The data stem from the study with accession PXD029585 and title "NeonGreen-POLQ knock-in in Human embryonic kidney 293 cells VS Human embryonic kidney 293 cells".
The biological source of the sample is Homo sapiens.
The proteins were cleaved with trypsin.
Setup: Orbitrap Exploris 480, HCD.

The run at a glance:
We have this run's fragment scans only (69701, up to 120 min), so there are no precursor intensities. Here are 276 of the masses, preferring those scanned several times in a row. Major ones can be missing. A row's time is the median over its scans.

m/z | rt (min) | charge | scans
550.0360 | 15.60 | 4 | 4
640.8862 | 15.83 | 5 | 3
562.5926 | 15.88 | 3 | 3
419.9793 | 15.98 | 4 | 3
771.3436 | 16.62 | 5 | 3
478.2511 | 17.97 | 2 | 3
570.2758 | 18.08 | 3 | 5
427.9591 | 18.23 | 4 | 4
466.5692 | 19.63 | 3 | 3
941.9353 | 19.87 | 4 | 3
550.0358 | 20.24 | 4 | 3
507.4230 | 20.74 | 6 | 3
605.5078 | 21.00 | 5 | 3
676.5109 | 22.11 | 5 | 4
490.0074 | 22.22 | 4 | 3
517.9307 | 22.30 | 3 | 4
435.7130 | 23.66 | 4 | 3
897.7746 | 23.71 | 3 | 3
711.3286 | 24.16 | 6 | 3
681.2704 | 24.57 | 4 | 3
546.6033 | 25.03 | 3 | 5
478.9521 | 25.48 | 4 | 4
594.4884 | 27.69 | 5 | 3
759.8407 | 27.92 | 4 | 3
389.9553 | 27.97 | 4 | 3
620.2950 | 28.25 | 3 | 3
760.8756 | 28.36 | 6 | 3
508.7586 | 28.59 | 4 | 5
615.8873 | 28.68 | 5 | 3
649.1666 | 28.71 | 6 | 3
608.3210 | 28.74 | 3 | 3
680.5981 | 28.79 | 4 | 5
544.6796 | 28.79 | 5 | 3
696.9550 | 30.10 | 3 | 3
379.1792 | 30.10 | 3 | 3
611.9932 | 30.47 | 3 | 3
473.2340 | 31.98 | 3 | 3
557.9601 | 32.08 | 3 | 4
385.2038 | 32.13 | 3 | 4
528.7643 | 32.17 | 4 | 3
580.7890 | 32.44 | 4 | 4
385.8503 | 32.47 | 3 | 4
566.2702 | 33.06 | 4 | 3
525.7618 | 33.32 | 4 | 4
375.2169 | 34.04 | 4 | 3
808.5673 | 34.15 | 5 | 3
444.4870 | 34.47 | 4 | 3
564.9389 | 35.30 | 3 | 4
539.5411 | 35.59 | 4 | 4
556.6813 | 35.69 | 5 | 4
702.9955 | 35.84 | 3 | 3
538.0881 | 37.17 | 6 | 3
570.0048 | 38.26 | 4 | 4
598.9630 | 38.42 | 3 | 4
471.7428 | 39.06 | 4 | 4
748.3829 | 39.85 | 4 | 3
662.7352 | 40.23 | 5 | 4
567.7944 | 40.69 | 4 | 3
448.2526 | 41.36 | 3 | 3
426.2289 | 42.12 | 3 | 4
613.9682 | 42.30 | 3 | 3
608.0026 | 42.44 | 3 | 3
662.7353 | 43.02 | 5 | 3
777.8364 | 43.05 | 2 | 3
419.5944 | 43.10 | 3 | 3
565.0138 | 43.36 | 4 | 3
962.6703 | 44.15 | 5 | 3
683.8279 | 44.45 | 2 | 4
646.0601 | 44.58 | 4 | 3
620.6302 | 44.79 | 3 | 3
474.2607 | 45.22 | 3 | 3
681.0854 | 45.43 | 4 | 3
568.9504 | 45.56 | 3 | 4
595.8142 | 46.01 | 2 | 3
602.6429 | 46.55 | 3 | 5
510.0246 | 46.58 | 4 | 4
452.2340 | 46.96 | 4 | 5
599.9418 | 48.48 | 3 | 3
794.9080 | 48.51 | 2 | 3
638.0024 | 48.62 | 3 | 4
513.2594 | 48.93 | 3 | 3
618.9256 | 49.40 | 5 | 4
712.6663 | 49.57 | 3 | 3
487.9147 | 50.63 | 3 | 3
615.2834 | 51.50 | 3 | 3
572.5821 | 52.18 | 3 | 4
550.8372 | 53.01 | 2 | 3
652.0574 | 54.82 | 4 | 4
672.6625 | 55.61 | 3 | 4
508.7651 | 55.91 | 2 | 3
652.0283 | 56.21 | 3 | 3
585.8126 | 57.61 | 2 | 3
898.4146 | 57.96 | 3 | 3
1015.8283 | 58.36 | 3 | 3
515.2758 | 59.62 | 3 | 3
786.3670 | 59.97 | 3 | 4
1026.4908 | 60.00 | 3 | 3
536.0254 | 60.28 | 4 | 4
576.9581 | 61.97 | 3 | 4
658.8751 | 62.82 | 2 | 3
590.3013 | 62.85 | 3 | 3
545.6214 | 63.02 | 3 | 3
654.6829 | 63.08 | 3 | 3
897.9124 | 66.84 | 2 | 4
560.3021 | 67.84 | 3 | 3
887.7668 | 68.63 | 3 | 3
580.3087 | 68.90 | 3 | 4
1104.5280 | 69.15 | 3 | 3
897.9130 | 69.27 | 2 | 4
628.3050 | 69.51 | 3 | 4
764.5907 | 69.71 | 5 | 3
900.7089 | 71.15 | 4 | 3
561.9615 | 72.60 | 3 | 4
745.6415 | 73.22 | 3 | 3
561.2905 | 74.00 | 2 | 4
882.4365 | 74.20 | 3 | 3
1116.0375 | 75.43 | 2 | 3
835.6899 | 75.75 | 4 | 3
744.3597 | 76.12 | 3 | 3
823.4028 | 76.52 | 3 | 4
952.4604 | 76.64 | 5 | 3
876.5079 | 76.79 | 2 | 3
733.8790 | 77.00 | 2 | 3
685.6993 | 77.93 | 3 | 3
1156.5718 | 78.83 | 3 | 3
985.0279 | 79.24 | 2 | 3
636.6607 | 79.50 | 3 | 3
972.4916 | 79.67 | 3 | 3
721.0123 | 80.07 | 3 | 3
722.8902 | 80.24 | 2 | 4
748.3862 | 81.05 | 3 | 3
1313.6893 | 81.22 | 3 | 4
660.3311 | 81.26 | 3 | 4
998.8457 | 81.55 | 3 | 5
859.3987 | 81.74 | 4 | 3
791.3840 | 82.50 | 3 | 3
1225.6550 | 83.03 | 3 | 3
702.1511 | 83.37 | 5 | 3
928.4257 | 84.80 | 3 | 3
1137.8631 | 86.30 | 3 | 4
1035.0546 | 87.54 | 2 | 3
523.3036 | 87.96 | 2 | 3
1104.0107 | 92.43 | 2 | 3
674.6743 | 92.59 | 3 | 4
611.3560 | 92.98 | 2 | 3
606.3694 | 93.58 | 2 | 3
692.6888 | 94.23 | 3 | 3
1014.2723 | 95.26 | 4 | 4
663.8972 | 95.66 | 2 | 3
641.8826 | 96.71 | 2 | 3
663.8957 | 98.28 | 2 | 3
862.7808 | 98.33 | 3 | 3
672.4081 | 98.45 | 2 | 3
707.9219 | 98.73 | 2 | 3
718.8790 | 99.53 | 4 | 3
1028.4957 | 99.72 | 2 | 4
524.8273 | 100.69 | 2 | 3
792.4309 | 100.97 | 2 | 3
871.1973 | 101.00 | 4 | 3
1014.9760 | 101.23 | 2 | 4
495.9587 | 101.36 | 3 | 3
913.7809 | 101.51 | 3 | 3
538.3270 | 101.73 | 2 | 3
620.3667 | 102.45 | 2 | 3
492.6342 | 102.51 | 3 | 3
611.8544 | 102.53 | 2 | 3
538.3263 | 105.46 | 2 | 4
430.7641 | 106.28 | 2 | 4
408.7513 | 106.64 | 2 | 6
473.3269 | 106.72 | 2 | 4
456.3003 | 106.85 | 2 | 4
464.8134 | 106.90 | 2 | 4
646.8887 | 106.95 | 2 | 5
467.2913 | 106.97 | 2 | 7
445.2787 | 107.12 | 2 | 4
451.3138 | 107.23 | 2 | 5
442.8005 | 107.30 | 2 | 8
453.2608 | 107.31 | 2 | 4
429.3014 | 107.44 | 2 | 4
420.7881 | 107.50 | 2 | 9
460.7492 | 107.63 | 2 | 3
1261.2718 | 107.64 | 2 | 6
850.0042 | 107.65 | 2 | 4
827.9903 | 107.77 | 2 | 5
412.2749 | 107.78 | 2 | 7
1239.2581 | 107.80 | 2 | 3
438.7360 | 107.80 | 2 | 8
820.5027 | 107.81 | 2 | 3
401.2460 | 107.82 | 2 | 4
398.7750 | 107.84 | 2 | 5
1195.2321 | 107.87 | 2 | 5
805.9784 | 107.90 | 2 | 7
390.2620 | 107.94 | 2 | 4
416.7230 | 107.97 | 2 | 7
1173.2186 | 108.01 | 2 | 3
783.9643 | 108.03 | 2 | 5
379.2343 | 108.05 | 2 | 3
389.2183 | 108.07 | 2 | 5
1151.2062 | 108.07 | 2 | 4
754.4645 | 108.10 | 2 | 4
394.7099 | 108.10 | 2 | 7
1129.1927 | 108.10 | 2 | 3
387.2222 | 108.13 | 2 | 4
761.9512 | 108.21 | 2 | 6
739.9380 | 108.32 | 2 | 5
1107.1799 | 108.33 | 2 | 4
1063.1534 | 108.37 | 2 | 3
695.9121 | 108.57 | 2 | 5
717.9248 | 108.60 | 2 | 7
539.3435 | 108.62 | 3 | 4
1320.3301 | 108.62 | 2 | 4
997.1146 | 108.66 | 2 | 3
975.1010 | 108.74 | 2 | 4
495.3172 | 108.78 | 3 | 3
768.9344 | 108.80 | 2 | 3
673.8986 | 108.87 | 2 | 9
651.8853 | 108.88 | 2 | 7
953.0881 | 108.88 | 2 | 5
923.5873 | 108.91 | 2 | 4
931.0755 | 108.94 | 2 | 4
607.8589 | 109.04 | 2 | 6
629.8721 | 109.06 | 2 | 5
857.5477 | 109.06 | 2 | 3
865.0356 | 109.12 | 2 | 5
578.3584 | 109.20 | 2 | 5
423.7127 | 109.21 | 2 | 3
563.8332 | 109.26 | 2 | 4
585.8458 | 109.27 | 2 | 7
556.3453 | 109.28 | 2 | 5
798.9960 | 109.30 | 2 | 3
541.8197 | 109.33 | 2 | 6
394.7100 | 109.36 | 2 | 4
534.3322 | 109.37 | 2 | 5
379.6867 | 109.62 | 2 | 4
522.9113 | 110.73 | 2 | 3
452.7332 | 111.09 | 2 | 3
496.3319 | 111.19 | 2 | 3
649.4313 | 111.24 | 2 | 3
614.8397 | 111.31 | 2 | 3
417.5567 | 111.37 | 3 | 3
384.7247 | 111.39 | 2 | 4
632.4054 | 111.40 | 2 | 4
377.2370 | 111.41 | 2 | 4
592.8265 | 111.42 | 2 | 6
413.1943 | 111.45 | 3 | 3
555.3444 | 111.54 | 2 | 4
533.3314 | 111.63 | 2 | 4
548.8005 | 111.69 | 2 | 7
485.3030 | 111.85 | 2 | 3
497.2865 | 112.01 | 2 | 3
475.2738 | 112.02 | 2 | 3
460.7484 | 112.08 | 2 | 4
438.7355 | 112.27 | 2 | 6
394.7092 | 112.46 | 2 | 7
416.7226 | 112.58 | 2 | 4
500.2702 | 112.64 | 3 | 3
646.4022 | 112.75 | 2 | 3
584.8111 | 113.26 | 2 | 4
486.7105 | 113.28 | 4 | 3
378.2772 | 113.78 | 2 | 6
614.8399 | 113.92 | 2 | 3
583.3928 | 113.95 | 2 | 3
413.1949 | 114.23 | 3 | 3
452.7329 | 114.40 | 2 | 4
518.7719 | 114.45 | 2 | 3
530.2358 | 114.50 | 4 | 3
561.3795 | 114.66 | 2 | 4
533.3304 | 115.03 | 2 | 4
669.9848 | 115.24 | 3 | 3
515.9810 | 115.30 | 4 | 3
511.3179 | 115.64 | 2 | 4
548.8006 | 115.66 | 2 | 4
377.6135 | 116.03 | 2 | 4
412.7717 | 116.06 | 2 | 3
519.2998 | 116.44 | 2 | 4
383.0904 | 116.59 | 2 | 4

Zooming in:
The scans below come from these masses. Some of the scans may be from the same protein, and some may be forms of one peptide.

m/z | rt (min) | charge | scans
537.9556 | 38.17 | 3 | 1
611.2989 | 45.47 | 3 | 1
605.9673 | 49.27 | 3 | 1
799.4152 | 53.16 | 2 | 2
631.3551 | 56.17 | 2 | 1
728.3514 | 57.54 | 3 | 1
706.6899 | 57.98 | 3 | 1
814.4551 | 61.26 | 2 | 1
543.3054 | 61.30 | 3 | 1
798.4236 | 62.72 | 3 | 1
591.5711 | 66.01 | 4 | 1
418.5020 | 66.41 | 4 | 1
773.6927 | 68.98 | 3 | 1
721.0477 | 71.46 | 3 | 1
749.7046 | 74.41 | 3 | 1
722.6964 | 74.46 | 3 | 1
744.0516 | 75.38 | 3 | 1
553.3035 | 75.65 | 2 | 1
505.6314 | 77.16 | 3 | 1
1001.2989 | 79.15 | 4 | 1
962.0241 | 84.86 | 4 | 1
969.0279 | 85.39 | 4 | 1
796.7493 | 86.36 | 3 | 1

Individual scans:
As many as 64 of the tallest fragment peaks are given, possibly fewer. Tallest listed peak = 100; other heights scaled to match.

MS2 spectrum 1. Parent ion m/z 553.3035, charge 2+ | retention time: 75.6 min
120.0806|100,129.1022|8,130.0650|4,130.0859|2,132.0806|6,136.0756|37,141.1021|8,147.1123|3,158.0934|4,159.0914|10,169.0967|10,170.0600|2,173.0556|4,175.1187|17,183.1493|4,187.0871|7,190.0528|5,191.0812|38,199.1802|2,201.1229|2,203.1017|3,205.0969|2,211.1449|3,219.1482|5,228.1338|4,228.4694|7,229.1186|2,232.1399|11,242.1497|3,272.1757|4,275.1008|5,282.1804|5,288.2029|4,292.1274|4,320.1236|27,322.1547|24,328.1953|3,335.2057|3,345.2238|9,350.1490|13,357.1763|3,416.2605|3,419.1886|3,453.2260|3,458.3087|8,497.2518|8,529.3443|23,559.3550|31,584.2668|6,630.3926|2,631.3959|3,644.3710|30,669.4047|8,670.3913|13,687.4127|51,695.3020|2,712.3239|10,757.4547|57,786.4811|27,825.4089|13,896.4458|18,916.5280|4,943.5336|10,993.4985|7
Labelled peaks:
| m/z | ion |
|---|---|
| 120.08 | immonium F |
| 158.09 | y(1)-NH3 |
| 173.06 | b(2) |
| 175.12 | y(1) |
| 205.10 | int GF |
| 228.13 | int VQ |
| 232.14 | y(2) |
| 292.13 | a(3) |
| 320.12 | b(3) |
| 328.20 | y(3)-NH3 |
| 335.21 | y(6)-H2O^2 |
| 345.22 | y(3) |
| 419.19 | b(4) |
| 458.31 | y(4) |
| 559.36 | y(5) |
| 669.40 | y(6)-H2O |
| 670.39 | y(6)-NH3 |
| 687.41 | y(6) |
| 786.48 | y(7) |
| 916.53 | y(8)-NH3 |
Candidate peptides:
1) DGFVQTILGR [very high, 99%]

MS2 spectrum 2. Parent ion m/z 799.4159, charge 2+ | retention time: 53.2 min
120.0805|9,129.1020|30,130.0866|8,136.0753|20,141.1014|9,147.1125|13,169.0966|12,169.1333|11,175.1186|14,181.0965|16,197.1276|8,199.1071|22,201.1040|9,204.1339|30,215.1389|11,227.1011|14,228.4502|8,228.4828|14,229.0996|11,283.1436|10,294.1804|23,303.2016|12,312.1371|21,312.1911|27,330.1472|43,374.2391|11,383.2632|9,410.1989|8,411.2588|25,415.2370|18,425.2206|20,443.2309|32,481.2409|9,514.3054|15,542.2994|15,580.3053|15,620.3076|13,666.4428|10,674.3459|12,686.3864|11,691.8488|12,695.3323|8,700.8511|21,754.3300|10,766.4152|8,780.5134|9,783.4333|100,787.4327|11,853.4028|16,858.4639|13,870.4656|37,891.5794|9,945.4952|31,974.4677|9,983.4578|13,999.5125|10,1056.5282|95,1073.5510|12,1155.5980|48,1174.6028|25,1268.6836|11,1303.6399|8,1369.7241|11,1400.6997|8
Labelled peaks:
| m/z | ion |
|---|---|
| 129.10 | y(1)-H2O |
| 130.09 | y(1)-NH3 |
| 147.11 | y(1) |
| 181.10 | int PT-H2O |
| 197.13 | int TL-H2O |
| 199.11 | int PT |
| 201.10 | a(2) |
| 204.13 | y(2) |
| 215.14 | int TL |
| 229.10 | b(2) |
| 294.18 | int PTL-H2O |
| 303.20 | y(3) |
| 312.14 | b(3)-H2O |
| 312.19 | int PTL |
| 330.15 | b(3) |
| 374.24 | y(4) |
| 411.26 | int PTLV |
| 415.24 | a(4) |
| 425.22 | b(4)-H2O |
| 443.23 | b(4) |
| 481.24 | int PPSQA |
| 514.31 | a(5) |
| 542.30 | b(5) |
| 580.31 | int PPSQAV |
| 686.39 | y(7) |
| 783.43 | y(8) |
| 870.47 | y(9) |
| 999.51 | y(10) |
| 1056.53 | y(11) |
| 1155.60 | y(12) |
| 1268.68 | y(13) |
| 1369.72 | y(14) |
Candidate peptides:
1) MPTLVGESPPSQAVGK [very high, 99%]

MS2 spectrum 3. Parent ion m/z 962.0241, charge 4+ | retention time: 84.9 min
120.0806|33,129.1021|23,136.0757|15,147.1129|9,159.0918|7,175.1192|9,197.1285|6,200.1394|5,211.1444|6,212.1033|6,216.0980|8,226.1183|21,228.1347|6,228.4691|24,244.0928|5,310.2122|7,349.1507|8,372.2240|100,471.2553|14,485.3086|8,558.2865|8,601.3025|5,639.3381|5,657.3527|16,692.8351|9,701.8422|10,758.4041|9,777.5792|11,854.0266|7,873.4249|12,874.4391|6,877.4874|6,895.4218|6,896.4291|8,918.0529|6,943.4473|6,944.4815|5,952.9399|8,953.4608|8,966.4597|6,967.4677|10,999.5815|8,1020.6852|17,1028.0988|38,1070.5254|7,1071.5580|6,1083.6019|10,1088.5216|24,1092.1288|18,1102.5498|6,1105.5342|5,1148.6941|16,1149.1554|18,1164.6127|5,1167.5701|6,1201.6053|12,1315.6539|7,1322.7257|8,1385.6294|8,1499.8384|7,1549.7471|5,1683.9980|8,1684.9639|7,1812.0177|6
Labelled peaks:
| m/z | ion |
|---|---|
| 120.08 | immonium F |
| 129.10 | y(1)-H2O |
| 136.08 | immonium Y |
| 147.11 | y(1) |
| 197.13 | int PV |
| 200.14 | int LN-CO |
| 211.14 | int IP |
| 216.10 | int SQ |
| 226.12 | b(2)-NH3 |
| 228.13 | int LN |
| 244.09 | int NE |
| 310.21 | int PVI |
| 349.15 | int NSF |
| 372.22 | y(3) |
| 471.26 | b(4) |
| 485.31 | y(4) |
| 558.29 | b(5) |
| 601.30 | b(11)^2 |
| 639.34 | b(6)-H2O |
| 657.35 | b(6) |
| 692.84 | b(13)-H2O^2 |
| 701.84 | b(13)^2 |
| 758.40 | b(7) |
| 854.03 | y(15)^2 |
| 873.42 | b(8) |
| 918.05 | y(16)^2 |
| 943.45 | b(9)-NH3 |
| 999.58 | y(17)^2 |
| 1020.69 | y(9) |
| 1028.10 | y(18)^2 |
| 1070.53 | b(10)-H2O |
| 1083.60 | y(19)-NH3^2 |
| 1088.52 | b(10) |
| 1092.13 | y(19)^2 |
| 1201.61 | b(11) |
| 1315.65 | b(12) |
| 1322.73 | y(23)^2 |
| 1549.75 | b(14) |
Candidate peptides:
1) KNEVSVTDSQLNSFLQGYQTQETVKPVILLIPQK [very high, 99%]

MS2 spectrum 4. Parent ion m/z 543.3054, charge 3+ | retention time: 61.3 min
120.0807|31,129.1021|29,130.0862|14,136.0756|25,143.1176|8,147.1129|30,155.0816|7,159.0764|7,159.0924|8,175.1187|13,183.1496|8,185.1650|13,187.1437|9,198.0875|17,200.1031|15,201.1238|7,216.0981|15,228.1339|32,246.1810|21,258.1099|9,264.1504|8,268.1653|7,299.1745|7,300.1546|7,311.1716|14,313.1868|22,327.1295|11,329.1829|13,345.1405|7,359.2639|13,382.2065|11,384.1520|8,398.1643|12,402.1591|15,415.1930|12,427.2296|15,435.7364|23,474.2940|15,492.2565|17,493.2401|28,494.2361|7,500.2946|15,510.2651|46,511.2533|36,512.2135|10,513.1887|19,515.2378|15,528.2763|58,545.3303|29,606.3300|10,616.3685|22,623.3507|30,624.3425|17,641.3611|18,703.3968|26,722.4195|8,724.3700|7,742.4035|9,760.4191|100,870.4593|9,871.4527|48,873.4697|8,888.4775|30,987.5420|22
Labelled peaks:
| m/z | ion |
|---|---|
| 129.10 | y(1)-H2O |
| 130.09 | y(1)-NH3 |
| 147.11 | y(1) |
| 159.08 | int SA |
| 198.09 | int NT-H2O |
| 200.10 | b(2) |
| 216.10 | int NT |
| 228.13 | int IN |
| 246.18 | y(2) |
| 258.11 | int AAD |
| 300.15 | int ADI |
| 311.17 | int INT-H2O |
| 313.19 | b(3) |
| 329.18 | int INT |
| 345.14 | int SAAD |
| 359.26 | y(3) |
| 427.23 | b(4) |
| 435.74 | y(9)-H2O^2 |
| 474.29 | y(4) |
| 510.27 | b(5)-H2O |
| 511.25 | b(5)-NH3 |
| 528.28 | b(5) |
| 545.33 | y(5) |
| 616.37 | y(6) |
| 623.35 | b(6)-H2O |
| 641.36 | b(6) |
| 703.40 | y(7) |
| 722.42 | b(7)-H2O |
| 742.40 | y(8)-H2O |
| 760.42 | y(8) |
| 870.46 | y(9)-H2O |
| 871.45 | y(9)-NH3 |
| 888.48 | y(9) |
| 987.54 | y(10) |
Candidate peptides:
1) QAINTIVQGSAADIVK [very high, 99%]

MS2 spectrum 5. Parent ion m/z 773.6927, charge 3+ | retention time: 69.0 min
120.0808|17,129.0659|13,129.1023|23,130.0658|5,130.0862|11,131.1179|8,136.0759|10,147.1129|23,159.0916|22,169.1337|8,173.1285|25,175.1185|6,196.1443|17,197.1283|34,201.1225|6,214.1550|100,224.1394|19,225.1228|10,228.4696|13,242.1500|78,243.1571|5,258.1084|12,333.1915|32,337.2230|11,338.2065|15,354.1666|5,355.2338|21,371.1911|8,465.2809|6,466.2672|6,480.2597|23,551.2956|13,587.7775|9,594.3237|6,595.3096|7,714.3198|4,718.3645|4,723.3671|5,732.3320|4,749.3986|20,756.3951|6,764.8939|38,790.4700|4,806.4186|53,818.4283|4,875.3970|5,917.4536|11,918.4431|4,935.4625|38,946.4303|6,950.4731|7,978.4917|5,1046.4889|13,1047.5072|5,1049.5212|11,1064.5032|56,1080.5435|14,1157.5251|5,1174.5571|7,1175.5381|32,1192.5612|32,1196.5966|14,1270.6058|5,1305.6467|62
Labelled peaks:
| m/z | ion |
|---|---|
| 120.08 | immonium F |
| 129.10 | y(1)-H2O |
| 130.09 | y(1)-NH3 |
| 136.08 | immonium Y |
| 147.11 | y(1) |
| 173.13 | a(2) |
| 201.12 | b(2) |
| 714.32 | b(14)-NH3^2 |
| 875.40 | y(7) |
| 946.43 | y(8) |
Candidate peptides:
1) SLGEQMGIKENDAACYIDSFK [low, 60%]
Likely interfering peptide: QILQEEGPTAFWK [z=2] - b(2) 242.15, y(2) 333.19, b(3) 355.23, y(3) 480.26, y(4) 551.30, y(6) 749.40, y(7) 806.42, y(8) 935.46, y(9) 1064.50, y(10) 1192.56, y(11) 1305.65

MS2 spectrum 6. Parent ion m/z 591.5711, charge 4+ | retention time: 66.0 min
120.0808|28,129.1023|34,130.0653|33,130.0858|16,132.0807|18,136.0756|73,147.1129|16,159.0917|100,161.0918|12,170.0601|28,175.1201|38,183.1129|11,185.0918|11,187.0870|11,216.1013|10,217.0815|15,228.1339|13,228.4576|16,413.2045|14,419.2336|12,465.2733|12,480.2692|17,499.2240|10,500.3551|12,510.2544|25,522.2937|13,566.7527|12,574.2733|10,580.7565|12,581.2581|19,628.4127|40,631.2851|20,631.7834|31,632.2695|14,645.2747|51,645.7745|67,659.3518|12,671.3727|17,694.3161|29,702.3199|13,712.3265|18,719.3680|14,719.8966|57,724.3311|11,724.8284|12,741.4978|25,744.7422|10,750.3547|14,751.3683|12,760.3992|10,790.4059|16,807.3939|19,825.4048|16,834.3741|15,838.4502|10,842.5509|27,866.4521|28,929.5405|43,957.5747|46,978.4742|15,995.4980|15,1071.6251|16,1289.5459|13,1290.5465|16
Labelled peaks:
| m/z | ion |
|---|---|
| 175.12 | y(1) |
| 413.20 | b(8)^2 |
| 465.27 | y(8)^2 |
| 480.27 | y(13)^3 |
| 671.37 | y(12)^2 |
| 694.32 | b(7)-H2O |
| 712.33 | b(7) |
| 719.90 | y(13)^2 |
| 807.39 | b(8)-H2O |
| 825.40 | b(8) |
| 929.54 | y(8) |
Candidate peptides:
1) HSEISASLVPPSLDPSLTLKDR picked at isotope +1 [high, 90%]

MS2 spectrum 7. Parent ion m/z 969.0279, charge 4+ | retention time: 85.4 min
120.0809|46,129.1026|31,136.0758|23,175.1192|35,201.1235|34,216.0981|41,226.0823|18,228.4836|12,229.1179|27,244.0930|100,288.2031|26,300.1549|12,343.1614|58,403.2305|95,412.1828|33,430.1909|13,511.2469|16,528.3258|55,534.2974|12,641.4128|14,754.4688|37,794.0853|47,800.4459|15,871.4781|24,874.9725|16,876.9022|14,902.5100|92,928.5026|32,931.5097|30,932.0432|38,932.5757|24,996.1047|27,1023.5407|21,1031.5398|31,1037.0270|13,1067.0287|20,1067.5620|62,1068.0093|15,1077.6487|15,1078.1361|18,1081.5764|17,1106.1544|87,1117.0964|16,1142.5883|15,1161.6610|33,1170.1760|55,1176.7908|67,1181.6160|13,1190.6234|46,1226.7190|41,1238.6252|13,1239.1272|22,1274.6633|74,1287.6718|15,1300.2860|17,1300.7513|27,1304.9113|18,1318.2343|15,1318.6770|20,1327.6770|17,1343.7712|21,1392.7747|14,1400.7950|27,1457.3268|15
Labelled peaks:
| m/z | ion |
|---|---|
| 120.08 | immonium F |
| 136.08 | immonium Y |
| 175.12 | y(1) |
| 201.12 | int VT |
| 216.10 | a(2) |
| 226.08 | b(2)-H2O |
| 229.12 | int EV |
| 244.09 | b(2) |
| 343.16 | b(3) |
| 412.18 | b(4)-H2O |
| 430.19 | b(4) |
| 511.25 | b(5)-H2O |
| 528.33 | y(4) |
| 641.41 | y(5) |
| 996.10 | y(17)^2 |
| 1106.15 | y(19)^2 |
| 1161.66 | y(20)-NH3^2 |
| 1170.18 | y(20)^2 |
| 1176.79 | y(10) |
| 1226.72 | y(21)^2 |
| 1343.77 | y(23)^2 |
| 1400.80 | y(24)^2 |
| 1457.33 | y(25)^2 |
Candidate peptides:
1) NEVSVTDSQLNSFLQGYQTQETVKPVILLIPQKR [high, 90%]
Likely interfering peptide: RGSFPLAAAGPSQSPAPPLPEEDRMDLNPSFLGIALR [z=4] - y(2) 288.20, b(8) 800.45, b(9) 871.48, b(10) 928.50, b(14) 1327.68

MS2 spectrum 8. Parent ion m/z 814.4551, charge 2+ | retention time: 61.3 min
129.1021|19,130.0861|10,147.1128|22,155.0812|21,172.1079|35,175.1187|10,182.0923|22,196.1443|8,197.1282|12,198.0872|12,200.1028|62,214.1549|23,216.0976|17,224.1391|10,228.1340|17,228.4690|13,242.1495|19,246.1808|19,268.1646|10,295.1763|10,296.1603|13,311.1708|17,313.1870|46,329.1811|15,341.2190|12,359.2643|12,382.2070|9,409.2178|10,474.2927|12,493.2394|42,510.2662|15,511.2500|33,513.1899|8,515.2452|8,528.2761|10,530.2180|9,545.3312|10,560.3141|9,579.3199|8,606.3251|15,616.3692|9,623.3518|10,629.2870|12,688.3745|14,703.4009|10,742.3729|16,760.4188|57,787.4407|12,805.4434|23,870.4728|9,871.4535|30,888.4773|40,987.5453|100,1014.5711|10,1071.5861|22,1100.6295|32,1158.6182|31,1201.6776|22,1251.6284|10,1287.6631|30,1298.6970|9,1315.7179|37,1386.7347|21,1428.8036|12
The same neutral mass as scan 4, at another charge and at about the same time. The peaks in common include scan 4's y(3), y(4), y(5), y(6), y(7), y(8), y(9) and y(10).
Labelled peaks:
| m/z | ion |
|---|---|
| 129.10 | y(1)-H2O |
| 130.09 | y(1)-NH3 |
| 147.11 | y(1) |
| 172.11 | a(2) |
| 182.09 | b(2)-H2O |
| 198.09 | int NT-H2O |
| 200.10 | b(2) |
| 216.10 | int NT |
| 228.13 | int IN |
| 246.18 | y(2) |
| 295.18 | b(3)-H2O |
| 296.16 | b(3)-NH3 |
| 311.17 | int INT-H2O |
| 313.19 | b(3) |
| 329.18 | int INT |
| 341.22 | int IVQ |
| 359.26 | y(3) |
| 409.22 | b(4)-H2O |
| 474.29 | y(4) |
| 510.27 | b(5)-H2O |
| 511.25 | b(5)-NH3 |
| 528.28 | b(5) |
| 545.33 | y(5) |
| 616.37 | y(6) |
| 623.35 | b(6)-H2O |
| 703.40 | y(7) |
| 760.42 | y(8) |
| 805.44 | precursor-H2O^2 |
| 870.47 | y(9)-H2O |
| 871.45 | y(9)-NH3 |
| 888.48 | y(9) |
| 987.55 | y(10) |
| 1100.63 | y(11) |
| 1201.68 | y(12) |
| 1251.63 | b(13)-H2O |
| 1298.70 | y(13)-NH3 |
| 1315.72 | y(13) |
| 1428.80 | y(14) |
Candidate peptides:
1) QAINTIVQGSAADIVK [very high, 99%]

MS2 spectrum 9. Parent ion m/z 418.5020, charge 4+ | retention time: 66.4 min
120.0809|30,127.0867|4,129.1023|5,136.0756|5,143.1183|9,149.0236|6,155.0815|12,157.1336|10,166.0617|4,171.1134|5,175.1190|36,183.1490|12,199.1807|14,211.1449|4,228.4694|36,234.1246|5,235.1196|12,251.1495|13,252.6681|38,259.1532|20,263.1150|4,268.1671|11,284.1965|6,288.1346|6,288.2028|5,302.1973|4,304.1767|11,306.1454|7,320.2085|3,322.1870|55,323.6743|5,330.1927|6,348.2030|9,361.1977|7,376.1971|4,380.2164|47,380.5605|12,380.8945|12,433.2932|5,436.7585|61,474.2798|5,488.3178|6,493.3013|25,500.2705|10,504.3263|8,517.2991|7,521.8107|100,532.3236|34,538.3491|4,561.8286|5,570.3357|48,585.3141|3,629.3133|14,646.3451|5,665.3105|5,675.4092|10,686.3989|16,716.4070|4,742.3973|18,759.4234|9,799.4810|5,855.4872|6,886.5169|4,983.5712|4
Labelled peaks:
| m/z | ion |
|---|---|
| 127.09 | int PG-CO |
| 143.12 | int GL-CO |
| 155.08 | int PG |
| 157.13 | a(2) |
| 171.11 | int GL |
| 175.12 | y(1) |
| 183.15 | int PL-CO |
| 211.14 | int PL |
| 235.12 | int HP |
| 251.15 | int LH |
| 259.15 | y(3)^2 |
| 268.17 | int LPG |
| 284.20 | int GLI |
| 304.18 | b(3)-H2O |
| 322.19 | b(3) |
| 323.67 | y(4)^2 |
| 348.20 | int LHP |
| 380.22 | y(5)^2 |
| 380.56 | y(9)^3 |
| 380.89 | y(9)^3 isotope |
| 436.76 | y(6)^2 |
| 493.30 | y(7)^2 |
| 500.27 | y(3)-NH3 |
| 504.33 | b(10)-H2O^2 |
| 517.30 | y(3) |
| 521.81 | y(8)^2 |
| 532.32 | b(5) |
| 561.83 | y(9)-NH3^2 |
| 570.34 | y(9)^2 |
| 585.31 | int LEWR |
| 629.31 | y(4)-NH3 |
| 646.35 | y(4) |
| 675.41 | y(11)^2 |
| 686.40 | b(7) |
| 742.40 | y(5)-NH3 |
| 759.42 | y(5) |
| 799.48 | b(8) |
| 855.49 | y(6)-NH3 |
Candidate peptides:
1) ALHPLPGLILEWRR [very high, 99%]

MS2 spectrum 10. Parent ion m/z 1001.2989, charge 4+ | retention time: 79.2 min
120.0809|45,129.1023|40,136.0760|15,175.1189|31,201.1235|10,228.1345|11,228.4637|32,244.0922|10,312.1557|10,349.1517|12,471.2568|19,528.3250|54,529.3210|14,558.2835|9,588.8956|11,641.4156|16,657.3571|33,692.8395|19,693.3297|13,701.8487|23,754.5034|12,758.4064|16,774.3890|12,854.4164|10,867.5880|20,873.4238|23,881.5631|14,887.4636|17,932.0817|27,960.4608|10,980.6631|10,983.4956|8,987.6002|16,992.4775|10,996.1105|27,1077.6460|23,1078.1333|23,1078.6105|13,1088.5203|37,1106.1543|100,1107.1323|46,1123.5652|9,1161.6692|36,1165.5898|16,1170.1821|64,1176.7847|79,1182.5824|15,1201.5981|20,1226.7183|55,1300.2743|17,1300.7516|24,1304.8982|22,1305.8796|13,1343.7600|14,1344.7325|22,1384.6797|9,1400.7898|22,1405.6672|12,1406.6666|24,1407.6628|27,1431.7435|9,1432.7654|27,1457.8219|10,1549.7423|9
Labelled peaks:
| m/z | ion |
|---|---|
| 120.08 | immonium F |
| 136.08 | immonium Y |
| 175.12 | y(1) |
| 201.12 | int VT |
| 228.13 | int LN |
| 244.09 | int NE |
| 349.15 | int NSF |
| 471.26 | b(4) |
| 528.33 | y(4) |
| 558.28 | b(5) |
| 588.90 | y(10)^2 |
| 641.42 | y(5) |
| 657.36 | b(6) |
| 692.84 | b(13)-H2O^2 |
| 693.33 | b(13)-NH3^2 |
| 701.85 | b(13)^2 |
| 754.50 | y(6) |
| 758.41 | b(7) |
| 867.59 | y(7) |
| 873.42 | b(8) |
| 881.56 | y(15)^2 |
| 932.08 | y(16)^2 |
| 960.46 | b(9) |
| 980.66 | y(8) |
| 987.60 | y(17)-NH3^2 |
| 996.11 | y(17)^2 |
| 1077.65 | y(18)^2 |
| 1088.52 | b(10) |
| 1106.15 | y(19)^2 |
| 1161.67 | y(20)-NH3^2 |
| 1170.18 | y(20)^2 |
| 1176.78 | y(10) |
| 1201.60 | b(11) |
| 1226.72 | y(21)^2 |
| 1300.27 | y(22)^2 |
| 1304.90 | y(11) |
| 1343.76 | y(23)^2 |
| 1384.68 | b(13)-H2O |
| 1400.79 | y(24)^2 |
| 1549.74 | b(14) |
Candidate peptides:
1) KNEVSVTDSQLNSFLQGYQTQETVKPVILLIPQKR picked at isotope +1 [very high, 99%]

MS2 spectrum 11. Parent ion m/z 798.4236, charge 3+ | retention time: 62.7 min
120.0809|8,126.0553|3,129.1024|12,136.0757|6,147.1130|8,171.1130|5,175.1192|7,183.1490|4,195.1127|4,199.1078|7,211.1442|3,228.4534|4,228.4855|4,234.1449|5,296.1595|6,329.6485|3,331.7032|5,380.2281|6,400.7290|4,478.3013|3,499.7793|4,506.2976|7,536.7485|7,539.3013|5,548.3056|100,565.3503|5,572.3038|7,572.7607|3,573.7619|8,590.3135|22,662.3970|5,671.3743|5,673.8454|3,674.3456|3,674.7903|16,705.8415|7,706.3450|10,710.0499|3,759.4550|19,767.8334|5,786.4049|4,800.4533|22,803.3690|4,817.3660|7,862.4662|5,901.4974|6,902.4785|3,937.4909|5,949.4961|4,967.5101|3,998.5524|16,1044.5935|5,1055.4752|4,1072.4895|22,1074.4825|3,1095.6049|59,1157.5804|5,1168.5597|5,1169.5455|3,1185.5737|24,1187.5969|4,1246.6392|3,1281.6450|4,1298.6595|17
Labelled peaks:
| m/z | ion |
|---|---|
| 129.10 | y(1)-H2O |
| 147.11 | y(1) |
| 171.11 | int GL |
| 183.15 | int IP-CO |
| 195.11 | int PP |
| 199.11 | int PT |
| 211.14 | int IP |
| 234.14 | y(2) |
| 296.16 | int PPT |
| 400.73 | y(8)^2 |
| 499.78 | y(10)^2 |
| 506.30 | int PPTPI |
| 536.75 | b(10)^2 |
| 539.30 | y(11)-H2O^2 |
| 548.31 | y(11)^2 |
| 572.30 | b(5) |
| 590.31 | y(6) |
| 671.37 | b(6) |
| 786.40 | b(7) |
| 800.45 | y(8) |
| 901.50 | y(9) |
| 902.48 | b(17)^2 |
| 998.55 | y(10) |
| 1072.49 | b(10) |
| 1095.60 | y(11) |
| 1157.58 | a(11) |
| 1185.57 | b(11) |
| 1298.66 | b(12) |
Candidate peptides:
1) KESNIVDDNGLIPPTPIPTSASK [very high, 99%]

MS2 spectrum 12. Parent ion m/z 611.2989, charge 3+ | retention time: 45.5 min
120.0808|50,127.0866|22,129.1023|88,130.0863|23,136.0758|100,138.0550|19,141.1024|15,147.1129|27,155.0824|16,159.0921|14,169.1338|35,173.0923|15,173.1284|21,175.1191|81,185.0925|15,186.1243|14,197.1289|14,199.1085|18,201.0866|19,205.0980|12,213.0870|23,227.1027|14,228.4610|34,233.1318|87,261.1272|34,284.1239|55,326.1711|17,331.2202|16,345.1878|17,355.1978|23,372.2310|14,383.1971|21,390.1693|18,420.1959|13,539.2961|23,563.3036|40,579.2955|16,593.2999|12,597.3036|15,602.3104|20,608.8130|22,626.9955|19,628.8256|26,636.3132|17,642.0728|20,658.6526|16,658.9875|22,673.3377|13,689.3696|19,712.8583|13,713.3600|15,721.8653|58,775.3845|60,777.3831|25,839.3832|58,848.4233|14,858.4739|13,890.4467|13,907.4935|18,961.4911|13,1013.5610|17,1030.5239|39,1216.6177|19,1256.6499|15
Labelled peaks:
| m/z | ion |
|---|---|
| 129.10 | y(1)-H2O |
| 130.09 | y(1)-NH3 |
| 147.11 | y(1) |
| 197.13 | b(2)-CH4SO |
| 233.13 | a(2) |
| 261.13 | b(2) |
| 326.17 | b(3)-CH4SO |
| 372.23 | y(6)^2 |
| 390.17 | b(3) |
| 608.81 | y(11)^2 |
| 673.34 | y(12)^2 |
| 712.86 | y(13)-H2O^2 |
| 713.36 | y(13)-NH3^2 |
| 721.87 | y(13)^2 |
| 777.38 | y(14)-H2O^2 |
| 858.47 | y(7) |
| 1030.52 | y(9) |
| 1216.62 | y(11) |
Candidate peptides:
1) M(+15.99)IEPESVGDDLRQQAK [very high, 99%]

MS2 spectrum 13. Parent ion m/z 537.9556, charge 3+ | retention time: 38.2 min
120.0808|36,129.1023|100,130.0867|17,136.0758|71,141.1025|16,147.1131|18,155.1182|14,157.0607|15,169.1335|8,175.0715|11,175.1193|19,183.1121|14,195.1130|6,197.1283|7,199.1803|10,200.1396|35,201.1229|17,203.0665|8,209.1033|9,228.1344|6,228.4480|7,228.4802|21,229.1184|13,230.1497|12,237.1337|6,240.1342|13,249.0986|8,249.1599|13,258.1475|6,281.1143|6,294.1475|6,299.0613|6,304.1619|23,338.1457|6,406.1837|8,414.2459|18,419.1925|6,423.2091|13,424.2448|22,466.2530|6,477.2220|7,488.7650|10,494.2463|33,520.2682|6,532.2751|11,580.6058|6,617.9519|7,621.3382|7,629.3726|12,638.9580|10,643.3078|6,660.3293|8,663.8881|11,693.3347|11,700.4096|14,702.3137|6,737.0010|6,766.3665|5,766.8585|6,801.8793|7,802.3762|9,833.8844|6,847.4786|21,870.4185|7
Labelled peaks:
| m/z | ion |
|---|---|
| 175.12 | y(1) |
| 199.18 | a(2) |
| 304.16 | y(2) |
| 419.19 | y(3) |
| 532.28 | y(4) |
| 643.31 | y(5)-NH3 |
| 660.33 | y(5) |
| 693.33 | y(11)^2 |
Candidate peptides:
1) LLHVKETMQIDER [high, 90%]

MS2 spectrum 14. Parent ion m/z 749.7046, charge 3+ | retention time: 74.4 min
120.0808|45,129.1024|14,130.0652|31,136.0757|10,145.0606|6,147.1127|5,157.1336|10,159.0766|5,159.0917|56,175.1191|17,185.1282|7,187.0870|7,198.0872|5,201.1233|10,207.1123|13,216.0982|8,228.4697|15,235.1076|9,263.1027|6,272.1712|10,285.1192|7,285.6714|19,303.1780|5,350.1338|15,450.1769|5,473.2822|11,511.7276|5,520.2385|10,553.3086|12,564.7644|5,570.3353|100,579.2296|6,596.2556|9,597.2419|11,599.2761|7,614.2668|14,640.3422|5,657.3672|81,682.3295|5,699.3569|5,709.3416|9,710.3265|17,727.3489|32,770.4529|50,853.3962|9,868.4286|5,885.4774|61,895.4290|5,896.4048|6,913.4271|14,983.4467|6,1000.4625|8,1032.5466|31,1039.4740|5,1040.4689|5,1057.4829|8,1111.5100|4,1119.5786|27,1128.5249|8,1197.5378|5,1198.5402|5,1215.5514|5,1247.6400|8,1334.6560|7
Labelled peaks:
| m/z | ion |
|---|---|
| 120.08 | immonium F |
| 145.06 | int SG |
| 159.08 | int AS |
| 159.09 | immonium W |
| 175.12 | y(1) |
| 198.09 | int SGA-H2O |
| 201.12 | int LS |
| 207.11 | int SF-CO |
| 216.10 | int SGA |
| 235.11 | int SF |
| 263.10 | int FD |
| 285.67 | y(5)^2 |
| 303.18 | y(2) |
| 350.13 | int SFD |
| 450.18 | b(4)-NH3 |
| 473.28 | y(4) |
| 520.24 | b(9)-H2O^2 |
| 553.31 | y(5)-NH3 |
| 564.76 | b(10)^2 |
| 570.34 | y(5) |
| 596.26 | b(5)-H2O |
| 597.24 | b(5)-NH3 |
| 599.28 | b(11)-H2O^2 |
| 614.27 | b(5) |
| 640.34 | y(6)-NH3 |
| 657.37 | y(6) |
| 699.36 | a(6) |
| 709.34 | b(6)-H2O |
| 710.33 | b(6)-NH3 |
| 727.35 | b(6) |
| 770.45 | y(7) |
| 885.48 | y(8) |
| 896.40 | b(7)-NH3 |
| 913.43 | b(7) |
| 1000.46 | b(8) |
| 1032.55 | y(9) |
| 1039.47 | b(9)-H2O |
| 1040.47 | b(9)-H2O isotope |
| 1057.48 | b(9) |
| 1119.58 | y(10) |
| 1128.52 | b(10) |
| 1197.54 | b(11)-H2O |
| 1198.54 | b(11)-H2O isotope |
| 1215.55 | b(11) |
| 1247.64 | y(12) |
Candidate peptides:
1) QNHSFIWSGASFDLSPGLQR [very high, 99%]

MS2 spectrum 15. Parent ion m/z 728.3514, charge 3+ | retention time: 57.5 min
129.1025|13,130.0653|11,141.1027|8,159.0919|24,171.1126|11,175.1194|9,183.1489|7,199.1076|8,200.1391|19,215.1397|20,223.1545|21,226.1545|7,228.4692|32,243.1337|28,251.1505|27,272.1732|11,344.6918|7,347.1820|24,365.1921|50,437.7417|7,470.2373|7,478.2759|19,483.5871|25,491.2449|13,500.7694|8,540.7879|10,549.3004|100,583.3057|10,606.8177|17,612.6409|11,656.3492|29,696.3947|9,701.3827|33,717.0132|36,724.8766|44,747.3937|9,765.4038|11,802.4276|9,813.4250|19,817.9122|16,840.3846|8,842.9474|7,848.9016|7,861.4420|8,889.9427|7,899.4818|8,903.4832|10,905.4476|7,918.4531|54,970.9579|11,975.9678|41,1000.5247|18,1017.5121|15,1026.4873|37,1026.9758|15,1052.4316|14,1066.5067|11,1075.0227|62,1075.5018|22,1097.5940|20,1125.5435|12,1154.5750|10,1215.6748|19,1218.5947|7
Labelled peaks:
| m/z | ion |
|---|---|
| 175.12 | y(1) |
| 215.14 | a(2) |
| 243.13 | b(2) |
| 272.17 | y(2) |
| 840.38 | y(15)-NH3^2 |
| 848.90 | y(15)^2 |
| 905.45 | y(16)^2 |
| 970.96 | y(17)^2 |
| 1017.51 | y(9) |
| 1026.49 | y(18)-H2O^2 |
| 1026.98 | y(18)-NH3^2 |
| 1154.58 | y(10) |
Candidate peptides:
1) IEMLENNANHDETSSLLPR [high, 90%]
Likely interfering peptide: KPLPDHVSIVEPKDEILPTTPISEQK [z=4] - b(2) 226.15, y(4) 491.24, y(6) 701.38, y(7) 802.43, y(8) 903.48, b(11) 1215.67

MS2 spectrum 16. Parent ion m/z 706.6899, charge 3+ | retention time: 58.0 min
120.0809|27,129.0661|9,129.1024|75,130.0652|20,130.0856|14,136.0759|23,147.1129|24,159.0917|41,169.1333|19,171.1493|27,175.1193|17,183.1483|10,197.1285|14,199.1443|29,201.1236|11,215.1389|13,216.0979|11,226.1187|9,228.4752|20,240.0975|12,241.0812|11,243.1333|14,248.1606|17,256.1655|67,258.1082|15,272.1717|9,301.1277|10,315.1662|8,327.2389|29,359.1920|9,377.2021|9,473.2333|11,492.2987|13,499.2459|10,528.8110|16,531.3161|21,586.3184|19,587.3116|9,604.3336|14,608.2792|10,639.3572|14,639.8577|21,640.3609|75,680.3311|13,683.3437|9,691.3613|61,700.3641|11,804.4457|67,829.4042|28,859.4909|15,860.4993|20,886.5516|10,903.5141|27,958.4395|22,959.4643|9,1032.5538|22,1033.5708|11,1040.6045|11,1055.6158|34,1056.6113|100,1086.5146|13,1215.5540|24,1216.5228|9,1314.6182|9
Labelled peaks:
| m/z | ion |
|---|---|
| 129.10 | y(1)-H2O |
| 130.09 | y(1)-NH3 |
| 147.11 | y(1) |
| 226.12 | b(2)-NH3 |
| 248.16 | y(2) |
| 315.17 | int ISN |
| 359.19 | y(3)-H2O |
| 377.20 | y(3) |
| 473.23 | b(4) |
| 586.32 | b(5) |
| 587.31 | y(5)-NH3 |
| 604.33 | y(5) |
| 608.28 | b(10)^2 |
| 683.34 | b(6)-NH3 |
| 691.36 | y(6) |
| 700.36 | b(6) |
| 804.45 | y(7) |
| 829.40 | b(7) |
| 903.51 | y(8) |
| 958.44 | b(8) |
| 1032.55 | y(9) |
| 1086.51 | b(9) |
| 1215.55 | b(10) |
| 1314.62 | b(11) |
Candidate peptides:
1) KNTELNEEQEVISNLETK [very high, 99%]

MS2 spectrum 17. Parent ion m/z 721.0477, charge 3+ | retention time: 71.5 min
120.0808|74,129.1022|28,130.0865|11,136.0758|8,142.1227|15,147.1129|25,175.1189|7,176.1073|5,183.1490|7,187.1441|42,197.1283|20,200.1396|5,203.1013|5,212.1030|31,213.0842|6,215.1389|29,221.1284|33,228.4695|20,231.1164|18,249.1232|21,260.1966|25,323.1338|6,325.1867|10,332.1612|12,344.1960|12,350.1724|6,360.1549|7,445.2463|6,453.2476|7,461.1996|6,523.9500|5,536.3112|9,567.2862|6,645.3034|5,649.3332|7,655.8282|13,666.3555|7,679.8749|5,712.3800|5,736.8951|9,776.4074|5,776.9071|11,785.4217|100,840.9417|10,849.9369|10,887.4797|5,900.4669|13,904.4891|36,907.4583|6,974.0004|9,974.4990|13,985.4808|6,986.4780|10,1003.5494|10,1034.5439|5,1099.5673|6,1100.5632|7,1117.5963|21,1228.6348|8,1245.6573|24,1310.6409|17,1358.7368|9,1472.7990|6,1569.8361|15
Labelled peaks:
| m/z | ion |
|---|---|
| 120.08 | immonium F |
| 129.10 | y(1)-H2O |
| 130.09 | y(1)-NH3 |
| 147.11 | y(1) |
| 187.14 | a(2) |
| 197.13 | b(2)-H2O |
| 212.10 | int PN |
| 215.14 | b(2) |
| 221.13 | int TF-CO |
| 249.12 | int TF |
| 260.20 | y(2) |
| 325.19 | int PNI |
| 332.16 | int TFT-H2O |
| 344.20 | b(3)-H2O |
| 350.17 | int TFT |
| 445.25 | b(4)-H2O |
| 453.25 | int PNIQ |
| 536.31 | y(4) |
| 567.29 | int PNIQN |
| 666.36 | int PNIQNV |
| 679.87 | y(11)^2 |
| 736.90 | y(12)^2 |
| 776.91 | y(13)-NH3^2 |
| 785.42 | y(13)^2 |
| 840.94 | y(14)-H2O^2 |
| 849.94 | y(14)^2 |
| 900.47 | y(15)^2 |
| 904.49 | y(7) |
| 974.00 | y(16)^2 |
| 974.50 | y(16)^2 isotope |
| 1003.55 | y(8) |
| 1100.56 | y(9)-NH3 |
| 1117.60 | y(9) |
| 1228.63 | y(10)-NH3 |
| 1245.66 | y(10) |
| 1358.74 | y(11) |
| 1569.84 | y(13) |
Candidate peptides:
1) ITFTEPNIQNVPRDFEIK [very high, 99%]

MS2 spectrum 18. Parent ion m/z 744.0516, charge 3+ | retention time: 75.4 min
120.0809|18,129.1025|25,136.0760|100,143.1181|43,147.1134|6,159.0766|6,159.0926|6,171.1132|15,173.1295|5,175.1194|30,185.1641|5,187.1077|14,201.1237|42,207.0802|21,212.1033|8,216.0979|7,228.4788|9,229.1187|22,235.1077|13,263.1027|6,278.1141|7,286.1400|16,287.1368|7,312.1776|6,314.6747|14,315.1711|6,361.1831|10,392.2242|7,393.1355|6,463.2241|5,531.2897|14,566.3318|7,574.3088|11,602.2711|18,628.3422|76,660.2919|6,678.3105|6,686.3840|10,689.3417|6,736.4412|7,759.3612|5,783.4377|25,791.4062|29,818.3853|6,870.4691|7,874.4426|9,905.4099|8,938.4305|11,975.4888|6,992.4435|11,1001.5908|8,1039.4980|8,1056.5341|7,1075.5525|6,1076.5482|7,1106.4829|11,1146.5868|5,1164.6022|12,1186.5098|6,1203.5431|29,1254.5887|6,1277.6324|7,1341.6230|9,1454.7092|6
Compared with scan 2, this peptide measures about 632.32 Da heavier. Recurring here: scan 2's y(1), y(7), y(8), y(9) and y(11). Moved by the same mass: that scan's b(4) to 1075.55 (b(9) here).
Labelled peaks:
| m/z | ion |
|---|---|
| 120.08 | immonium F |
| 129.10 | y(1)-H2O |
| 147.11 | y(1) |
| 187.11 | y(2)-NH3 |
| 235.11 | a(2) |
| 263.10 | b(2) |
| 392.22 | y(8)^2 |
| 686.38 | y(7) |
| 783.44 | y(8) |
| 870.47 | y(9) |
| 1039.50 | y(11)-NH3 |
| 1056.53 | y(11) |
| 1075.55 | b(9) |
| 1076.55 | b(9) isotope |
Candidate peptides:
1) DFEIKMPTLVGESPPSQAVGK [high, 90%]
Likely interfering peptide: GLDVEDVKFVINYDYPNSSEDYVHR [z=4] - b(2) 171.11, y(1) 175.12, b(3) 286.14, y(2) 312.18, y(4) 574.31, y(5) 689.34, y(6) 818.39, y(7) 905.41, y(8) 992.44, y(9) 1106.48, y(10) 1203.54

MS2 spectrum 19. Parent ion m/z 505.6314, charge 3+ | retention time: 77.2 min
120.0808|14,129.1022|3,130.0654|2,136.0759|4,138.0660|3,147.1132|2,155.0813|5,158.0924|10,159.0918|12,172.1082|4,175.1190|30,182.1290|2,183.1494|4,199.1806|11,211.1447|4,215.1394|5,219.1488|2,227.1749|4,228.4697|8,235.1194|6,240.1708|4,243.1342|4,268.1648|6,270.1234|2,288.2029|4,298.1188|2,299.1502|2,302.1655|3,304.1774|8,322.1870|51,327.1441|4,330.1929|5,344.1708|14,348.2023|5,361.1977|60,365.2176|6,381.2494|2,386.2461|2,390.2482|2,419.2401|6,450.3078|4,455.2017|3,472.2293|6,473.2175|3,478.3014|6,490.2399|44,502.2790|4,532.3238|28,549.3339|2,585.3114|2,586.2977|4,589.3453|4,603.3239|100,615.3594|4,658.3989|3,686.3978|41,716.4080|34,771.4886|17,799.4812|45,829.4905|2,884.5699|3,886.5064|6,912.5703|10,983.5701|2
Compared with scan 9, the neutral mass is about 156.11 Da lighter. The peaks in common include that scan's b(3), b(5), b(7), b(8) and y(1). Moved by the same mass, divided by the ion's charge: scan 9's y(3) to 361.20 (y(2) here), y(4) to 490.24 (y(3) here), y(5) to 603.32 (y(4) here), y(5)^2 to 302.17 (y(4)^2 here).
Labelled peaks:
| m/z | ion |
|---|---|
| 155.08 | int PG |
| 158.09 | y(1)-NH3 |
| 159.09 | immonium W |
| 175.12 | y(1) |
| 183.15 | int PL-CO |
| 199.18 | int LI-CO |
| 211.14 | int PL |
| 215.14 | int LE-CO |
| 227.17 | int LI |
| 235.12 | int HP |
| 243.13 | int LE |
| 268.16 | int LPG |
| 302.17 | y(4)^2 |
| 304.18 | b(3)-H2O |
| 322.19 | b(3) |
| 344.17 | y(2)-NH3 |
| 348.20 | int LHP |
| 361.20 | y(2) |
| 365.22 | int PLPG |
| 381.25 | int LPGL |
| 419.24 | b(4) |
| 472.23 | y(3)-H2O |
| 473.22 | y(3)-NH3 |
| 478.30 | int PLPGL |
| 490.24 | y(3) |
| 532.32 | b(5) |
| 585.31 | y(4)-H2O |
| 586.30 | y(4)-NH3 |
| 603.32 | y(4) |
| 658.40 | a(7) |
| 686.40 | b(7) |
| 716.41 | y(5) |
| 771.49 | a(8) |
| 799.48 | b(8) |
| 829.49 | y(6) |
| 884.57 | a(9) |
| 886.51 | y(7) |
| 912.57 | b(9) |
| 983.57 | y(8) |
Candidate peptides:
1) ALHPLPGLILEWR [very high, 99%]

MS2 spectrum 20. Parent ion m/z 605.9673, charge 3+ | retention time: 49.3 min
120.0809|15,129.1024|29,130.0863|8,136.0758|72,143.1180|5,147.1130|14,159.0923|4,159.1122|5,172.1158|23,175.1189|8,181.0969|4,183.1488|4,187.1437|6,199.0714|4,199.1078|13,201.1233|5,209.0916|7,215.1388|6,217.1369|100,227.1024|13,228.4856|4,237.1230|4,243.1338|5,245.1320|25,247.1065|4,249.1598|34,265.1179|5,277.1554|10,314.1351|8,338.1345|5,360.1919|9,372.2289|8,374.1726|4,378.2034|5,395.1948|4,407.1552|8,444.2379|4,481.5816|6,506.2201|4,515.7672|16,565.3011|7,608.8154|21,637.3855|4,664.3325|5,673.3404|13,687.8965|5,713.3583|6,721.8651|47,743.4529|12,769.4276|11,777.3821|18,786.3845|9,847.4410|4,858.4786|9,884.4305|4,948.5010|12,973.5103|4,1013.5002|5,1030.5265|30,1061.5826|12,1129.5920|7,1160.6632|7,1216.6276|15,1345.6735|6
Compared with scan 12, the neutral mass is about 15.99 Da lighter. Recurring here: scan 12's y(1), y(6)^2, y(7), y(9), y(11), y(11)^2, y(12)^2 and y(13)^2. Shifted by that mass: scan 12's b(2) to 245.13, b(3) to 374.17.
Labelled peaks:
| m/z | ion |
|---|---|
| 129.10 | y(1)-H2O |
| 130.09 | y(1)-NH3 |
| 147.11 | y(1) |
| 199.11 | int EP-CO |
| 201.12 | y(2)-NH3 |
| 209.09 | int EP-H2O |
| 215.14 | int IE-CO |
| 217.14 | a(2) |
| 227.10 | int EP |
| 243.13 | int IE |
| 245.13 | b(2) |
| 314.14 | int PES |
| 372.23 | y(6)^2 |
| 374.17 | b(3) |
| 481.58 | y(13)^3 |
| 515.77 | y(9)^2 |
| 565.30 | y(10)^2 |
| 608.82 | y(11)^2 |
| 664.33 | y(12)-H2O^2 |
| 673.34 | y(12)^2 |
| 713.36 | y(13)-NH3^2 |
| 721.87 | y(13)^2 |
| 743.45 | y(6) |
| 777.38 | y(14)-H2O^2 |
| 858.48 | y(7) |
| 973.51 | y(8) |
| 1013.50 | y(9)-NH3 |
| 1030.53 | y(9) |
| 1129.59 | y(10) |
| 1216.63 | y(11) |
| 1345.67 | y(12) |
Candidate peptides:
1) MIEPESVGDDLRQQAK [very high, 99%]

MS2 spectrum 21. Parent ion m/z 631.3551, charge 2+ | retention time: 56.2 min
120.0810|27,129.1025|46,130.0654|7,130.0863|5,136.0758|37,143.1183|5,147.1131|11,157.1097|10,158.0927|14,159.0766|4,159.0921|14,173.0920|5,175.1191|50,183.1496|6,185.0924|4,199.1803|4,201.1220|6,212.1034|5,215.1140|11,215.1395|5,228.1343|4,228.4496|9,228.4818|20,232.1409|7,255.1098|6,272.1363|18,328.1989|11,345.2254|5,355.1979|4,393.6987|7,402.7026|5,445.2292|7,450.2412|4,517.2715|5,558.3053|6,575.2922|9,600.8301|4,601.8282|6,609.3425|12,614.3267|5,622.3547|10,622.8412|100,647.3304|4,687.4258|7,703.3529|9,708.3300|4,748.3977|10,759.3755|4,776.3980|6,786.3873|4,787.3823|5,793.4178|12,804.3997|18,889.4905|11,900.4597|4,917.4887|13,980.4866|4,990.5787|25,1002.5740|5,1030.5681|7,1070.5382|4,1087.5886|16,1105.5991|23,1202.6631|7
Against scan 1, this peptide measures about 156.10 Da heavier. Recurring here: scan 1's y(1), y(2) and y(3). Shifted by that mass: that scan's b(4) to 575.29 (b(5) here).
Labelled peaks:
| m/z | ion |
|---|---|
| 120.08 | immonium F |
| 157.11 | y(1)-H2O |
| 158.09 | y(1)-NH3 |
| 175.12 | y(1) |
| 215.11 | y(2)-NH3 |
| 215.14 | int TI |
| 228.13 | int VQ |
| 232.14 | y(2) |
| 255.11 | b(2)-NH3 |
| 272.14 | b(2) |
| 328.20 | y(3)-NH3 |
| 345.23 | y(3) |
| 393.70 | b(7)-H2O^2 |
| 402.70 | b(7)^2 |
| 450.24 | b(8)-H2O^2 |
| 575.29 | b(5) |
| 622.35 | precursor-H2O^2 |
| 622.84 | precursor-NH3^2 |
| 703.35 | b(6) |
| 786.39 | b(7)-H2O |
| 787.38 | b(7)-NH3 |
| 804.40 | b(7) |
| 889.49 | a(8) |
| 900.46 | b(8)-NH3 |
| 917.49 | b(8) |
| 990.58 | y(9) |
| 1002.57 | a(9) |
| 1030.57 | b(9) |
| 1087.59 | b(10) |
| 1105.60 | y(10) |
Candidate peptides:
1) RDGFVQTILGR [very high, 99%]

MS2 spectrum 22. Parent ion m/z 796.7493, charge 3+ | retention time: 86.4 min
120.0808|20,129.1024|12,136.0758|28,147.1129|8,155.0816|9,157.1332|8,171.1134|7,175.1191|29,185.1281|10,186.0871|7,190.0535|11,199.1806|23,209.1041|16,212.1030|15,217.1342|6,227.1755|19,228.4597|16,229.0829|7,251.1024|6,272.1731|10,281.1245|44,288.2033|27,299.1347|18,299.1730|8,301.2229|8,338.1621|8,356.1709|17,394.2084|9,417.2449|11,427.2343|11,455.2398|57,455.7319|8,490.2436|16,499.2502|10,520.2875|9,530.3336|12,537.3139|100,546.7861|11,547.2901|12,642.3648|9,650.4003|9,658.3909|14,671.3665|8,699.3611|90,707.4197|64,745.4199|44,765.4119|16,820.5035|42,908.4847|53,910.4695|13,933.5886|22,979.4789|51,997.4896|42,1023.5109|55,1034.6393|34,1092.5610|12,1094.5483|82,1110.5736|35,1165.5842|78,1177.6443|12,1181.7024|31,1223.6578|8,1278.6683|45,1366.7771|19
Labelled peaks:
| m/z | ion |
|---|---|
| 120.08 | immonium F |
| 136.08 | immonium Y |
| 155.08 | int PG |
| 157.13 | int LA-CO |
| 175.12 | y(1) |
| 185.13 | int LA |
| 209.10 | b(2) |
| 212.10 | int PGG |
| 251.10 | int YS |
| 288.20 | y(2) |
| 299.13 | int PGGS |
| 338.16 | b(3)-H2O |
| 356.17 | b(3) |
| 417.24 | y(3) |
| 455.24 | b(4) |
| 455.73 | b(9)^2 |
| 490.24 | b(10)-H2O^2 |
| 499.25 | b(10)^2 |
| 530.33 | y(4) |
| 546.79 | b(11)-H2O^2 |
| 547.29 | b(11)-H2O^2 isotope |
| 658.39 | y(5) |
| 671.37 | a(6) |
| 699.36 | b(6) |
| 745.42 | y(6) |
| 908.48 | y(7) |
| 979.48 | b(10)-H2O |
| 997.49 | b(10) |
| 1023.51 | y(8) |
| 1092.56 | b(11)-H2O |
| 1094.55 | y(9) |
| 1110.57 | b(11) |
| 1165.58 | y(10) |
| 1223.66 | b(12) |
| 1278.67 | y(11) |
Candidate peptides:
1) HAFVPFPGGSILAADYSQLELR [very high, 99%]
Likely interfering peptide: LLGQFTLIGIPPAPR [z=2] - b(2) 227.18, y(2) 272.17, y(5) 537.31, y(6) 650.40, y(7) 707.42, y(8) 820.50, y(9) 933.59, y(10) 1034.64, y(11) 1181.70, y(13) 1366.78

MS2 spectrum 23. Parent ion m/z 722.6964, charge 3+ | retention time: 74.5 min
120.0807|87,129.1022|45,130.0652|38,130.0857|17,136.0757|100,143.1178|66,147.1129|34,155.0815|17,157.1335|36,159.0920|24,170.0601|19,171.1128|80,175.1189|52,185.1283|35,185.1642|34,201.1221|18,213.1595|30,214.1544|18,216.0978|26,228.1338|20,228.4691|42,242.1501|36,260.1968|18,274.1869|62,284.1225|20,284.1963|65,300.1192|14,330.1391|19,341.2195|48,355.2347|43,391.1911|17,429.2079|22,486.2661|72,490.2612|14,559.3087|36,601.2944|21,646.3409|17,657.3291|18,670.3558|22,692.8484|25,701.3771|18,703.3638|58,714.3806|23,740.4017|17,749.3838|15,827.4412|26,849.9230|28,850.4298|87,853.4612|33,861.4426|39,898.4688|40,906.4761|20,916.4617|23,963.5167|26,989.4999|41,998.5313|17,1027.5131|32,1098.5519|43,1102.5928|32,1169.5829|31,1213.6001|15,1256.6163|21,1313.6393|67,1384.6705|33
Labelled peaks:
| m/z | ion |
|---|---|
| 120.08 | immonium F |
| 129.10 | y(1)-H2O |
| 130.09 | y(1)-NH3 |
| 136.08 | immonium Y |
| 147.11 | y(1) |
| 216.10 | b(2) |
| 260.20 | y(2) |
| 284.12 | int PGE |
| 300.12 | int PSD |
| 330.14 | b(3) |
| 341.22 | int VLQ |
| 429.21 | b(4) |
| 559.31 | y(5) |
| 646.34 | y(6) |
| 670.36 | b(6) |
| 703.36 | y(7) |
| 850.43 | y(8) |
| 963.52 | y(9) |
| 1213.60 | y(11) |
Candidate peptides:
1) TNNVLQPGESYLFGSPSDIK [very high, 99%]
Likely interfering peptide: AVLALGGSLAGSAAEASHLVTDR [z=3] - b(2) 171.11, y(1) 175.12, b(3) 284.20, b(4) 355.23, y(3) 391.19, y(4) 490.26, y(6) 740.40, y(7) 827.44, y(8) 898.47, y(9) 1027.51, y(10) 1098.55, y(12) 1256.62, y(13) 1313.64

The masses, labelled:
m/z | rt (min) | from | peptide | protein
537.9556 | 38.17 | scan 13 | LLHVKETMQIDER | SLU7
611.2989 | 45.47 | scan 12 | M(+15.99)IEPESVGDDLRQQAK | POLQ
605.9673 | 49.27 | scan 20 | MIEPESVGDDLRQQAK | POLQ
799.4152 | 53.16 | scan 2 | MPTLVGESPPSQAVGK | POLQ
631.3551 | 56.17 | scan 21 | RDGFVQTILGR | POLQ
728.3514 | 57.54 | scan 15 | IEMLENNANHDETSSLLPR | POLQ
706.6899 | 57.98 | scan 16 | KNTELNEEQEVISNLETK | POLQ
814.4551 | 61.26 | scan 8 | QAINTIVQGSAADIVK | POLQ
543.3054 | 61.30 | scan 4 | QAINTIVQGSAADIVK | POLQ
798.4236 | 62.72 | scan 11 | KESNIVDDNGLIPPTPIPTSASK | POLQ
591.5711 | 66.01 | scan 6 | HSEISASLVPPSLDPSLTLKDR picked at isotope +1 | POLQ
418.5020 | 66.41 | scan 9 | ALHPLPGLILEWRR | POLQ
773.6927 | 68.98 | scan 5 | SLGEQMGIKENDAACYIDSFK (uncertain) | POLQ, if the peptide is right
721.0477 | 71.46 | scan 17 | ITFTEPNIQNVPRDFEIK | POLQ
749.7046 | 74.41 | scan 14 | QNHSFIWSGASFDLSPGLQR | POLQ
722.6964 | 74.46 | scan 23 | TNNVLQPGESYLFGSPSDIK | POLQ
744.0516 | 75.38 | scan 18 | DFEIKMPTLVGESPPSQAVGK | POLQ
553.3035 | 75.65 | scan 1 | DGFVQTILGR | POLQ
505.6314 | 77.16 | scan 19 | ALHPLPGLILEWR | POLQ
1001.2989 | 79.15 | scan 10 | KNEVSVTDSQLNSFLQGYQTQETVKPVILLIPQKR picked at isotope +1 | POLQ
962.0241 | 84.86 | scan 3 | KNEVSVTDSQLNSFLQGYQTQETVKPVILLIPQK | POLQ
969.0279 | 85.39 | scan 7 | NEVSVTDSQLNSFLQGYQTQETVKPVILLIPQKR | POLQ
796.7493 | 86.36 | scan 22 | HAFVPFPGGSILAADYSQLELR | POLQ

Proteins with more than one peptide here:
- Scans 1, 2, 3, 4, 6, 7, 8, 9, 10, 11, 12, 14, 15, 16, 17, 18, 19, 20, 21, 22 and 23: 19 peptides of DNA polymerase theta (POLQ, O75417). These scans cover residues 1432-1466, 1625-1644, 1671-1688, 1705-1746, 1762-1781, 1923-1944, 2189-2202, 2242-2275, 2316-2337, 2368-2383, 2436-2446 and 2467-2482 of its 2590 residues. Scan 5 may belong here too.